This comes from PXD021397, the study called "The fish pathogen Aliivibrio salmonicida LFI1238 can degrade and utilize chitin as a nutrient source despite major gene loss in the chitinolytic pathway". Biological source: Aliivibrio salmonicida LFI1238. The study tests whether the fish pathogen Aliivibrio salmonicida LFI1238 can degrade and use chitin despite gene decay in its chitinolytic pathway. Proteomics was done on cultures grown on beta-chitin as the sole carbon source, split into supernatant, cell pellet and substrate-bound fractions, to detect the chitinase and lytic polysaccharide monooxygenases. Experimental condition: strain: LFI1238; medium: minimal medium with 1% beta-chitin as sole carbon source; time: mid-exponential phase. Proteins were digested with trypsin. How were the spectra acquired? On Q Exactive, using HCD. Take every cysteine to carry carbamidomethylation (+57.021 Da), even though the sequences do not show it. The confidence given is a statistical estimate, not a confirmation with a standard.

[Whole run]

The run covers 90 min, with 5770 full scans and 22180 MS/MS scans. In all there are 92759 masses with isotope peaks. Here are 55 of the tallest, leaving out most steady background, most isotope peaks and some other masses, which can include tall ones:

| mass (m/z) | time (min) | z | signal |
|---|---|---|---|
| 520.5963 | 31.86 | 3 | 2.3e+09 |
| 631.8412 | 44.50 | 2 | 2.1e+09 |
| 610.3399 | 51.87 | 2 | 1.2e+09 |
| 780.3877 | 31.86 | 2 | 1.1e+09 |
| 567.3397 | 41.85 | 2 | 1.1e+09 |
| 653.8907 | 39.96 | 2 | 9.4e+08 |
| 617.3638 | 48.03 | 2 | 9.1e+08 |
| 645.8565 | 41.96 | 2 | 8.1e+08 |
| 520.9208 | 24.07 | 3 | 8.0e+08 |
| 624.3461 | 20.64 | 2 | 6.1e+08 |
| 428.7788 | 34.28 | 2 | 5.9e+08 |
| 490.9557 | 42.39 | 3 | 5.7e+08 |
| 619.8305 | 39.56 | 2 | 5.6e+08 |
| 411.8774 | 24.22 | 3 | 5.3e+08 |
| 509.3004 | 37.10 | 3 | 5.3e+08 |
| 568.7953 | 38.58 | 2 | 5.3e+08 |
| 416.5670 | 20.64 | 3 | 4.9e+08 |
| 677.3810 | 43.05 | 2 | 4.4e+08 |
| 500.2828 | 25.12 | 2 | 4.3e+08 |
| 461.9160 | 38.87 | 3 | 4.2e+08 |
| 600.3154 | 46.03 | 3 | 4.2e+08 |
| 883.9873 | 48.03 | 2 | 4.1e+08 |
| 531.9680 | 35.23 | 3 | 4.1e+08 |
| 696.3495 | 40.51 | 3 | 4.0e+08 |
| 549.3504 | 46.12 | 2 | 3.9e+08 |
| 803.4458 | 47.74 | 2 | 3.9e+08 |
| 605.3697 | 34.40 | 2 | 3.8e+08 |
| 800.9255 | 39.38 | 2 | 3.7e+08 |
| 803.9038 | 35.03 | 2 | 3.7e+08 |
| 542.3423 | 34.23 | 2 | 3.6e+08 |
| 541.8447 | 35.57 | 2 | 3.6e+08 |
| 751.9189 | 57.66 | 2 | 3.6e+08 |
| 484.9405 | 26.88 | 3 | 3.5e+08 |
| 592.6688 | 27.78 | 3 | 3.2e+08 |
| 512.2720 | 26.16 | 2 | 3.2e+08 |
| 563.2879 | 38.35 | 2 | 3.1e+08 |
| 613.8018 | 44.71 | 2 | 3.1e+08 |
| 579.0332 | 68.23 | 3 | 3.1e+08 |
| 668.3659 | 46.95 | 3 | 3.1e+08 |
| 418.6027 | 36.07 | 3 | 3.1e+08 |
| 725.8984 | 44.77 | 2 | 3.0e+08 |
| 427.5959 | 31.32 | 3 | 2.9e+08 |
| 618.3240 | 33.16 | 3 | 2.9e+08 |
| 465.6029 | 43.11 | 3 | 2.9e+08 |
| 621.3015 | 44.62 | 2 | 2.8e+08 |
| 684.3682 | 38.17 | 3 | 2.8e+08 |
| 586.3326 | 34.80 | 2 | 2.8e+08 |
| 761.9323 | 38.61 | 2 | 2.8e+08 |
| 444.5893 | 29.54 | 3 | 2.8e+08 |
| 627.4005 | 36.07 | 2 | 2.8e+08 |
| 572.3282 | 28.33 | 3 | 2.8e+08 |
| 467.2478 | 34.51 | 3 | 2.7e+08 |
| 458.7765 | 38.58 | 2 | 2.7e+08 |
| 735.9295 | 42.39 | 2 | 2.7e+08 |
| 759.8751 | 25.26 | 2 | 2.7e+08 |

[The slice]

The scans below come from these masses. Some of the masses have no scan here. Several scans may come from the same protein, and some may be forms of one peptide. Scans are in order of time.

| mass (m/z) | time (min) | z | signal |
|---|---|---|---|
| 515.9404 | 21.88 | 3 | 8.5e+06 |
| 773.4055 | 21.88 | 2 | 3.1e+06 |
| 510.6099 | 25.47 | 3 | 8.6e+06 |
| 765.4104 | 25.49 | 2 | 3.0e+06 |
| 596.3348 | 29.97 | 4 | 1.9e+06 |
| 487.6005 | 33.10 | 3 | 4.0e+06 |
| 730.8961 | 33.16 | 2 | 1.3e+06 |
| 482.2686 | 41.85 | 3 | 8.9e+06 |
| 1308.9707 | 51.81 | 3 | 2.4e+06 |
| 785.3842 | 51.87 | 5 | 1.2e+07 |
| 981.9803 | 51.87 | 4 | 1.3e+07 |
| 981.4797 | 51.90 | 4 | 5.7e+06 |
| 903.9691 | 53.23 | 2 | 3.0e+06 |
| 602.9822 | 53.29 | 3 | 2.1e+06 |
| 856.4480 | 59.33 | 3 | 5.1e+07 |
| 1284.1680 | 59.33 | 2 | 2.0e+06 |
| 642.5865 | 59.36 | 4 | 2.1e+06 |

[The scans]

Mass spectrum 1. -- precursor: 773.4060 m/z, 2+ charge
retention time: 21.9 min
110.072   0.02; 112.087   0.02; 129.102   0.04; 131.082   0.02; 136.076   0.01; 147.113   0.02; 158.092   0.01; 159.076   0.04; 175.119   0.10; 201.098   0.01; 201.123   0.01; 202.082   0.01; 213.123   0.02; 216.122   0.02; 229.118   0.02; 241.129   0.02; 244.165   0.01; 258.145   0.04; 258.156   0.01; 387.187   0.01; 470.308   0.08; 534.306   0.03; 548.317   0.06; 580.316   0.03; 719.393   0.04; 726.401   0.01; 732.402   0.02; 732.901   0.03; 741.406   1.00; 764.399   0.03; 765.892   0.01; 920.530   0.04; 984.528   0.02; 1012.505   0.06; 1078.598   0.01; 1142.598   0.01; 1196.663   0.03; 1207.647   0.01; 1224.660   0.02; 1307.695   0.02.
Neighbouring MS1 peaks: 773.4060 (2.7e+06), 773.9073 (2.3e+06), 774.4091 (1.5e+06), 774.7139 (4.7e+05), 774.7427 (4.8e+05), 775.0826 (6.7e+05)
Annotated peaks:
y1+ +R	175.119
y4+ +LVM(+15.99)	534.306
y10++	580.316
b2+ +SA	159.076
b3+ +V	258.145
b4+ +E	387.187
b10+	1012.505
b12+ +LV	1224.660
y1-NH3+	158.092
y2-CH4SO+	258.156
y4-CH4SO+	470.308
y8-NH3+	984.528
y10-NH3+	1142.598
y10-CH4SO++	548.317
b13-CH4SO+	1307.695
a2+	131.082
a12+	1196.663
prec-CH4SO++	741.406
prec-H2O++	764.399
imm. R-NH3	112.087
Best hit: SAVEGTPVRDLVM(+15.99)R
Match probability: 90%
Protein: inorganic diphosphatase (ppaC, B6ES08)

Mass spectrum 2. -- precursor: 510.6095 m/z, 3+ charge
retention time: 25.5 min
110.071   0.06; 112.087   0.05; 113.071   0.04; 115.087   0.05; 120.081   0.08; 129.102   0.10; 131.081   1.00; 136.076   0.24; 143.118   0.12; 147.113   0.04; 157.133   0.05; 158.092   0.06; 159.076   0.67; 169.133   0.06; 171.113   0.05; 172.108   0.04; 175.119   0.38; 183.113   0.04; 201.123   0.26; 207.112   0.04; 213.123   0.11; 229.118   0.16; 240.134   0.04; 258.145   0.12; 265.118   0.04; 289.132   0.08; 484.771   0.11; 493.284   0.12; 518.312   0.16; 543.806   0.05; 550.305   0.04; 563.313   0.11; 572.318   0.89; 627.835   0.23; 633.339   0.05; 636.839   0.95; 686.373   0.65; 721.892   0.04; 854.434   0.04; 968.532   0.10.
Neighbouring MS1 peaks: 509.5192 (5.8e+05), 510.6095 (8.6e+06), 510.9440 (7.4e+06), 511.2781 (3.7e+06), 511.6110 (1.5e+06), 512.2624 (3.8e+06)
Compared with scan 1, this peptide measures about 15.99 Da lighter. Shared peaks include that scan's b2+, b3+ and y1+. Shifted by that mass, divided by the ion's charge: that scan's y4+ to 518.312, y10++ to 572.318.
Annotated peaks:
y1+ +R	175.119
y4+ +LVM	518.312
y5+ +D	633.339
y8++ +PVR	493.284
y9++ +T	543.806
y10++ +G	572.318
y11++ +E	636.839
y12++ +V	686.373
y13++ +A	721.892
b2+ +SA	159.076
b3+ +V	258.145
y1-NH3+	158.092
y2-NH3+	289.132
y8-NH3+	968.532
y8-NH3++	484.771
y10-H2O++	563.313
y11-H2O++	627.835
b3-H2O+	240.134
a2+	131.081
int AV-CO	143.118
int AV	171.113
int VE-CO	201.123
int VE	229.118
imm. R-NH3	112.087
Best hit: SAVEGTPVRDLVMR
Match probability: 99%
Protein: inorganic diphosphatase (ppaC, B6ES08)

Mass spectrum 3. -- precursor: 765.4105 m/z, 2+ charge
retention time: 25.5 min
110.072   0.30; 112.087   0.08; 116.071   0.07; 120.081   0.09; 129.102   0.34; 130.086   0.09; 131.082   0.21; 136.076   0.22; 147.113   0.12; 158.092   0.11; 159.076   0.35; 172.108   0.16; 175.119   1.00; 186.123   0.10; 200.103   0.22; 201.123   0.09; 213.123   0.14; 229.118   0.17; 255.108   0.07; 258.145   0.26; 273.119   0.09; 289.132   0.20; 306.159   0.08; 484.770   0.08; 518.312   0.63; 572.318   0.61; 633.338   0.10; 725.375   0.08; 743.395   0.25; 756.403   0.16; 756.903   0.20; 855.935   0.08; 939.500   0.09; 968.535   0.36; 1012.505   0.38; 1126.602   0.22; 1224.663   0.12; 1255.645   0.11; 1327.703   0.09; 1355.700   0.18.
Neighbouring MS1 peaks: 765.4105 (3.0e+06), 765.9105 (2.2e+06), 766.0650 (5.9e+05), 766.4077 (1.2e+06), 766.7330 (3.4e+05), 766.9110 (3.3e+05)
Same neutral mass as scan 2, at another charge and at about the same time. Recurring here: that scan's b2+, b3+, y1+, y4+, y5+ and y10++.
Annotated peaks:
y1+ +R	175.119
y2+ +M	306.159
y4+ +LV	518.312
y5+ +D	633.338
y10++	572.318
b2+ +SA	159.076
b3+ +V	258.145
b10+	1012.505
b12+ +LV	1224.663
b13+ +M	1355.700
y1-NH3+	158.092
y2-NH3+	289.132
y8-NH3+	968.535
y8-NH3++	484.770
y10-NH3+	1126.602
y11-NH3+	1255.645
a2+	131.082
a13+	1327.703
prec-H2O++	756.403
prec-NH3++	756.903
int VE-CO	201.123
int VE	229.118
imm. R-NH3	112.087
Best hit: SAVEGTPVRDLVMR
Match probability: 99%
Protein: inorganic diphosphatase (ppaC, B6ES08)

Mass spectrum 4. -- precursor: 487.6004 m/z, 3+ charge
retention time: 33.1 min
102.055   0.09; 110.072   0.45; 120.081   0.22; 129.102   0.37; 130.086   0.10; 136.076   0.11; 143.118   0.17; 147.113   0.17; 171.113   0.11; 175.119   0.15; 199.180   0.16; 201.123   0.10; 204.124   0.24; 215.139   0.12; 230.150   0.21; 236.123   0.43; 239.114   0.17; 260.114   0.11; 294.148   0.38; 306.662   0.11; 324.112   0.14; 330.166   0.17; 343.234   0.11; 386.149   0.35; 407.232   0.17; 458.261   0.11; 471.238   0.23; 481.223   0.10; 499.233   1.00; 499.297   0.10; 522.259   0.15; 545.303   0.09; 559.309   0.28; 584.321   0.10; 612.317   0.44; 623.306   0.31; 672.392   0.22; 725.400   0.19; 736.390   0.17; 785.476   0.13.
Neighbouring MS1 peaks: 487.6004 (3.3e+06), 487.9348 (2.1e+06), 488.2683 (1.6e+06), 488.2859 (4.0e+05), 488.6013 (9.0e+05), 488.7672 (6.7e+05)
Annotated peaks:
y1+ +K	147.113
y2+ +M(+15.99)	294.148
y3+ +I	407.232
y4+ +D	522.259
y5+ +T	623.306
y6+ +L	736.390
b2+ +HT	239.114
b3+ +M(+15.99)	386.149
b4+ +I	499.233
b5+ +L	612.317
b5++	306.662
b6+ +L	725.400
b10++	584.321
y1-H2O+	129.102
y1-NH3+	130.086
y2-CH4SO+	230.150
y3-CH4SO+	343.234
y4-CH4SO+	458.261
y5-CH4SO+	559.309
y6-CH4SO+	672.392
y7-CH4SO+	785.476
b4-H2O+	481.223
a4+	471.238
int LT	215.139
int LTD	330.166
imm. H	110.072
Best hit: HTM(+15.99)ILLLTDIM(+15.99)K
Match probability: 99%
Protein: inorganic diphosphatase (ppaC, B6ES08)

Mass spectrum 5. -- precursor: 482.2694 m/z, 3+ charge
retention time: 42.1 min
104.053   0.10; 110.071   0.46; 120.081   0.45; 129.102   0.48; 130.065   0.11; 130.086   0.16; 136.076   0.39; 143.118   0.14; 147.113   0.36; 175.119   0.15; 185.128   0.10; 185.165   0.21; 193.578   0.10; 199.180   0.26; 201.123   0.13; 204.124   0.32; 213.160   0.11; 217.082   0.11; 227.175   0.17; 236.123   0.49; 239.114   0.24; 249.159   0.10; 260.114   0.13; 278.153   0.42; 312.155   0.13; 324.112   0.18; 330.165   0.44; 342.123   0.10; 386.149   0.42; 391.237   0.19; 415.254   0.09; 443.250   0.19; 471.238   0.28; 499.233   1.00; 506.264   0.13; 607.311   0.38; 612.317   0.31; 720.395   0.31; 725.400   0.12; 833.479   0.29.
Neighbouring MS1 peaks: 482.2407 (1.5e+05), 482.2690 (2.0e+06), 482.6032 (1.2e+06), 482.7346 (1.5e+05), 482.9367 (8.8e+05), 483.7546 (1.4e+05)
Relative to scan 4, the neutral mass is about 15.99 Da lighter. Recurring here: that scan's b2+, b3+, b4+, b5+, b6+ and y1+. Shifted by that mass: that scan's y2+ to 278.153, y3+ to 391.237, y4+ to 506.264, y5+ to 607.311, y6+ to 720.395.
Annotated peaks:
y1+ +K	147.113
y2+ +M	278.153
y3+ +I	391.237
y4+ +D	506.264
y5+ +T	607.311
y6+ +L	720.395
y7+ +L	833.479
b2+ +HT	239.114
b3+ +M(+15.99)	386.149
b3++	193.578
b4+ +I	499.233
b5+ +L	612.317
b6+ +L	725.400
y1-H2O+	129.102
y1-NH3+	130.086
a4+	471.238
int IL-CO	199.180
int TD	217.082
int IL	227.175
int LTD-H2O	312.155
int LTD	330.165
int LLTD	443.250
imm. M	104.053
imm. H	110.071
Best hit: HTM(+15.99)ILLLTDIMK
Match probability: 99%
Protein: inorganic diphosphatase (ppaC, B6ES08)

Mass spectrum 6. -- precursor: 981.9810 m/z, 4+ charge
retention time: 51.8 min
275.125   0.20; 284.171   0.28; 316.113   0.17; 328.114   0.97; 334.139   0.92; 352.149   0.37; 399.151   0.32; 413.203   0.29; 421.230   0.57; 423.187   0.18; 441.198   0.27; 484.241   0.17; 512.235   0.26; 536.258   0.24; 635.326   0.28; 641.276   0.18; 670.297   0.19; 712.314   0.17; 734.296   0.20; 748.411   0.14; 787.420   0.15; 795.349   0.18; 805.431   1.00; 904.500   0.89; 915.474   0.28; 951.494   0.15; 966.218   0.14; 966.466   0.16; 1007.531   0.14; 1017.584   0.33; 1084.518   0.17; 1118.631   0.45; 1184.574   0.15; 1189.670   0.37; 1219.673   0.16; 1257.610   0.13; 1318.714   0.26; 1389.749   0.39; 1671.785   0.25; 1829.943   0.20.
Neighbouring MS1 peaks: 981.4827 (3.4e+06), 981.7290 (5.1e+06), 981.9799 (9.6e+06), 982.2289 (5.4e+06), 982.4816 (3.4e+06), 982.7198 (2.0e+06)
Annotated peaks:
y2+ +HK	284.171
y3+ +H	421.230
y4+ +D	536.258
y5+ +V	635.326
y6+ +I	748.411
y7+ +G	805.431
y8+ +V	904.500
y9+ +I	1017.584
y10+ +T	1118.631
y11+ +A	1189.670
y12+ +E	1318.714
y13+ +A	1389.749
y17+	1829.943
y17++	915.474
b3+ +TSY	352.149
b4+ +A	423.187
y7-H2O+	787.420
b3-H2O+	334.139
int HH	275.125
int GEE	316.113
int PDD	328.114
int APDD	399.151
int PDDI	441.198
int PDDIA	512.235
int PDDIAE	641.276
Best hit: TSYAGEEVYIVDHSELTQAPDDIAEATIVGIVDHHK via the M+2 peak
Match probability: 85%
Other possibilities: another sequence or form (prob. 15%)
Protein: inorganic diphosphatase (ppaC, B6ES08)

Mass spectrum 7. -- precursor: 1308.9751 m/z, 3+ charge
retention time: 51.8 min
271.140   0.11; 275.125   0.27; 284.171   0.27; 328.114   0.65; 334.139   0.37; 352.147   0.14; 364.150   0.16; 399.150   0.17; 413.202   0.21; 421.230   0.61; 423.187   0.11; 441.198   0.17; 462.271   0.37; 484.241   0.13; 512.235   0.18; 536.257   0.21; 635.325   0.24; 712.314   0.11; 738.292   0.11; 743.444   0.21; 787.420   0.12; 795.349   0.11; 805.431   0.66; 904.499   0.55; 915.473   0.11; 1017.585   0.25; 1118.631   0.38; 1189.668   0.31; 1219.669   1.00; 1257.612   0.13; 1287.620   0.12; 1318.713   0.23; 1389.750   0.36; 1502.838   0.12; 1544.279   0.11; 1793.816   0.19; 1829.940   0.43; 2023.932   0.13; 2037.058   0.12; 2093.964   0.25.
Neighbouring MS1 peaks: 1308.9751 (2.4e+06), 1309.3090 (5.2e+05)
Annotated peaks:
y2+ +HK	284.171
y3+ +H	421.230
y4+ +D	536.257
y5+ +V	635.325
y7+ +GI	805.431
y8+ +V	904.499
y9+ +I	1017.585
y10+ +T	1118.631
y11+ +A	1189.668
y12+ +E	1318.713
y13+ +A	1389.750
y14+ +I	1502.838
y17+ +PDD	1829.940
y17++	915.473
b3+ +TSY	352.147
b4+ +A	423.187
b7+ +GEE	738.292
b16+	1793.816
b19+ +TQA	2093.964
y7-H2O+	787.420
b3-H2O+	334.139
int HH	275.125
int PDD	328.114
int APDD	399.150
int PDDI	441.198
int PDDIA	512.235
Best hit: TSYAGEEVYIVDHSELTQAPDDIAEATIVGIVDHHK via the M+2 peak
Match probability: 90%
Protein: inorganic diphosphatase (ppaC, B6ES08)

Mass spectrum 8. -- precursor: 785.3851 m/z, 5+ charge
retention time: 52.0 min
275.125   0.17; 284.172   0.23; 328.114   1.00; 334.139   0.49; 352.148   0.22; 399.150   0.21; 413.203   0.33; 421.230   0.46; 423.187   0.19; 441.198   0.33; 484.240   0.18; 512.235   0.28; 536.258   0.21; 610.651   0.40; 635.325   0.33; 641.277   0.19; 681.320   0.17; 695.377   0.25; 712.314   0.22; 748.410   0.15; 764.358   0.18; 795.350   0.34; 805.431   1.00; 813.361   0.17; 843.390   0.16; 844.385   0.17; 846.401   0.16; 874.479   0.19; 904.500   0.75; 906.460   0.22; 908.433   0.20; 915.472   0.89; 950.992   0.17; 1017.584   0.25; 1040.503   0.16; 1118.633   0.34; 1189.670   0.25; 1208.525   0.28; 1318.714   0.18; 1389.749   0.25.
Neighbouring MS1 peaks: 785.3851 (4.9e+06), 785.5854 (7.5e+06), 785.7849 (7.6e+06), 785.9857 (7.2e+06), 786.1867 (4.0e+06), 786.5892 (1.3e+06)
Annotated peaks:
y2+ +HK	284.172
y3+ +H	421.230
y4+ +D	536.258
y5+ +V	635.325
y6+ +I	748.410
y7+ +G	805.431
y8+ +V	904.500
y9+ +I	1017.584
y10+ +T	1118.633
y11+ +A	1189.670
y12+ +E	1318.714
y13+ +A	1389.749
y13++	695.377
y17++	915.472
y17+++	610.651
y18++ +A	950.992
b3+ +TSY	352.148
b4+ +A	423.187
y17-H2O++	906.460
b3-H2O+	334.139
int HH	275.125
int PDD	328.114
int APDD	399.150
int PDDI	441.198
int PDDIA	512.235
int PDDIAE	641.277
Best hit: TSYAGEEVYIVDHSELTQAPDDIAEATIVGIVDHHK
Match probability: 90%
Protein: inorganic diphosphatase (ppaC, B6ES08)

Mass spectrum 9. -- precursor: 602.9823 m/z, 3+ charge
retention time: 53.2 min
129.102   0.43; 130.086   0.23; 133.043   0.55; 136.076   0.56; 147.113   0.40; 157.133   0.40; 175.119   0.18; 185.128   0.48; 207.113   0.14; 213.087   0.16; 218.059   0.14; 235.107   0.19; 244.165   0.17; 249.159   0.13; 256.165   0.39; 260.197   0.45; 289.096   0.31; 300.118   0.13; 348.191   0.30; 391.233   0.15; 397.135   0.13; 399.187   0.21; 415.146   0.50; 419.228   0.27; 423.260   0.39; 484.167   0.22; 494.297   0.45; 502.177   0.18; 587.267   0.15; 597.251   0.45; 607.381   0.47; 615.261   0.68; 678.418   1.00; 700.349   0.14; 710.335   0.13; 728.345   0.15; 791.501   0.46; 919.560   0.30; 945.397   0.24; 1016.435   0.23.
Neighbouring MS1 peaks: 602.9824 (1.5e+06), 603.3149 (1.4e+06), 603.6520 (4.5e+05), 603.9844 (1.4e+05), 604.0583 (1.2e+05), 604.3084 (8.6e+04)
Annotated peaks:
y1+ +K	147.113
y2+ +L	260.197
y3+ +Y	423.260
y4+ +A	494.297
y5+ +L	607.381
y6+ +A	678.418
y7+ +I	791.501
y9+ +GA	919.560
b6+	615.261
b7+ +I	728.345
b9+ +CG	945.397
b10+ +A	1016.435
y1-H2O+	129.102
y1-NH3+	130.086
b6-H2O+	597.251
b7-H2O+	710.335
a6+	587.267
a7+	700.349
int AI-CO	157.133
int AI	185.128
int AY-CO	207.113
int PD	213.087
int CG	218.059
int AY	235.107
int AIA	256.165
int CGA	289.096
int PDS	300.118
int LAY	348.191
int PDSD	415.146
int ALAY	419.228
int PDSDS	502.177
imm. C(cam)	133.043
imm. Y	136.076
Best hit: IPDSDSICGAIALAYLK
Match probability: 99%
Protein: inorganic diphosphatase (ppaC, B6ES08)

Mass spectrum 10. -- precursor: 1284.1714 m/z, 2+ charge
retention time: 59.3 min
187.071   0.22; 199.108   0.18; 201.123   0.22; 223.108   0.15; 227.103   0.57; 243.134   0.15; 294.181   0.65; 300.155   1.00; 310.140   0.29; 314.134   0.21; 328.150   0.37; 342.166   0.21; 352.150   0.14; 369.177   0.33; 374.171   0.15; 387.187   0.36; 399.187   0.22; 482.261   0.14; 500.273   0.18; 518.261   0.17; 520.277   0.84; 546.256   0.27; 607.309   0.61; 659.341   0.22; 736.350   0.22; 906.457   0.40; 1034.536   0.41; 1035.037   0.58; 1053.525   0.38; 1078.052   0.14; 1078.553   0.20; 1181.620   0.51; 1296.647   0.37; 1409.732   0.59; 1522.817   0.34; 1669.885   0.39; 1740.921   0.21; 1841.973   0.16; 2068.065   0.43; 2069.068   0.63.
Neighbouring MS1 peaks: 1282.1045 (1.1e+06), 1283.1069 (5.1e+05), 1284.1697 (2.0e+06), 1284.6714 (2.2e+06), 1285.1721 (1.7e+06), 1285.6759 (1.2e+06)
Annotated peaks:
y2+ +FK	294.181
y4+ +PE	520.277
y5+ +S	607.309
y6+ +E	736.350
y8+ +GL	906.457
y9+ +F	1053.525
y10+ +K	1181.620
y11+ +D	1296.647
y12+ +L	1409.732
y13+ +I	1522.817
y14+ +F	1669.885
y15+ +A	1740.921
y16+ +T	1841.973
y18+ +PE	2068.065
y18++	1034.536
y19++ +S	1078.052
b3+ +LGE	300.155
b5+ +LS	500.273
b5-H2O+	482.261
int GE	187.071
int PE-CO	199.108
int LS	201.123
int PE	227.103
int EL	243.134
int PET-H2O	310.140
int SPE	314.134
int PET	328.150
int PEF	374.171
int GELS	387.187
int PETA	399.187
int PETAF	546.256
int PETAFI	659.341
y18++ isotope	1035.037
y19++ isotope	1078.553
y18+ isotope	2069.068
Best hit: LGELSPETAFILDKFGLESPEFK
Match probability: 99%
Protein: inorganic diphosphatase (ppaC, B6ES08)

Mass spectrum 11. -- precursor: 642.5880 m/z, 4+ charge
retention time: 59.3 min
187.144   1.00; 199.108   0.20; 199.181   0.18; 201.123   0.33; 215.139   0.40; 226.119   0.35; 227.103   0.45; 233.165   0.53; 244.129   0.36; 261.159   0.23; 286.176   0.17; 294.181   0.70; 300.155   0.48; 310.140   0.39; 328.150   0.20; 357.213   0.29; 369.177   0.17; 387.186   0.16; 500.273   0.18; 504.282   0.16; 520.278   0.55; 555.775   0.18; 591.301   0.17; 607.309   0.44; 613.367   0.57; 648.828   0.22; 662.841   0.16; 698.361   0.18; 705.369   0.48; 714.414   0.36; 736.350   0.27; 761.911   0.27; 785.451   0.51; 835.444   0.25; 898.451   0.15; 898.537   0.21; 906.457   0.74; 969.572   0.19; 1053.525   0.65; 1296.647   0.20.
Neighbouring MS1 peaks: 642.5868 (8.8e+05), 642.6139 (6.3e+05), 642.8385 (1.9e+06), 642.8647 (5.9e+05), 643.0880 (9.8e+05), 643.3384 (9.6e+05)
Same neutral mass as scan 10, at another charge and at about the same time. Shared peaks include that scan's b5+, y2+, y4+, y5+, y6+, y8+, y9+ and y11+.
Annotated peaks:
y2+ +FK	294.181
y4+ +PE	520.278
y5+ +S	607.309
y6+ +E	736.350
y8+ +GL	906.457
y9+ +F	1053.525
y11+ +DK	1296.647
y11++	648.828
y12++ +L	705.369
y13++ +I	761.911
y14++ +F	835.444
b3+ +LGE	300.155
b5+ +LS	500.273
b9+	898.451
int PE-CO	199.108
int LS	201.123
int PE	227.103
int FI-CO	233.165
int DK	244.129
int FI	261.159
int PET-H2O	310.140
int PET	328.150
int GELS	387.186
int LDKF	504.282
Best hit: LGELSPETAFILDKFGLESPEFK
Match probability: 98%
Protein: inorganic diphosphatase (ppaC, B6ES08)
Probable co-eluting peptide: TIAAIEAGDKEAATAALAIATPLLDR, 4+, precursor 642.36. Ions: b2+ 215.139, b3+ 286.176, b4+ 357.213, y5+ 613.367, y6+ 714.414, y7+ 785.451, y8+ 898.537, y9+ 969.572

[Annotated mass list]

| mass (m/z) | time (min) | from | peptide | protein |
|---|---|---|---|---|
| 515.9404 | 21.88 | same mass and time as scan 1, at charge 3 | SAVEGTPVRDLVM(+15.99)R | ppaC |
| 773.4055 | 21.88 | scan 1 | SAVEGTPVRDLVM(+15.99)R | ppaC |
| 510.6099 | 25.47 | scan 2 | SAVEGTPVRDLVMR | ppaC |
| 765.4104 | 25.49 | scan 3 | SAVEGTPVRDLVMR | ppaC |
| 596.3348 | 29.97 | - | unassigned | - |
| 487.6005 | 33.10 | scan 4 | HTM(+15.99)ILLLTDIM(+15.99)K | ppaC |
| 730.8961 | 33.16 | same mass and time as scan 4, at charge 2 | HTM(+15.99)ILLLTDIM(+15.99)K | ppaC |
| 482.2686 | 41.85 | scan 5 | HTM(+15.99)ILLLTDIMK | ppaC |
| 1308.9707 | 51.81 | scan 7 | TSYAGEEVYIVDHSELTQAPDDIAEATIVGIVDHHK via the M+2 peak | ppaC |
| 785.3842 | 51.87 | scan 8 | TSYAGEEVYIVDHSELTQAPDDIAEATIVGIVDHHK | ppaC |
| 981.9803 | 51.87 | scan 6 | TSYAGEEVYIVDHSELTQAPDDIAEATIVGIVDHHK via the M+2 peak | ppaC |
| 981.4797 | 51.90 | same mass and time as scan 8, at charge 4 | TSYAGEEVYIVDHSELTQAPDDIAEATIVGIVDHHK | ppaC |
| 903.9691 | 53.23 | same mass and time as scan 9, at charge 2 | IPDSDSICGAIALAYLK | ppaC |
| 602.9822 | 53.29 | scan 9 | IPDSDSICGAIALAYLK | ppaC |
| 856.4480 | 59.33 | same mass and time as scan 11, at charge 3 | LGELSPETAFILDKFGLESPEFK | ppaC |
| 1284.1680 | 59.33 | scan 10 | LGELSPETAFILDKFGLESPEFK | ppaC |
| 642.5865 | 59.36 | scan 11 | LGELSPETAFILDKFGLESPEFK | ppaC |

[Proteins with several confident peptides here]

- Scans 1, 2, 3, 4, 5, 6, 7, 8, 9, 10 and 11: 5 peptides of inorganic diphosphatase (ppaC, B6ES08). These scans cover residues 10-26, 38-96, 187-200 and 246-257 of its 306 residues.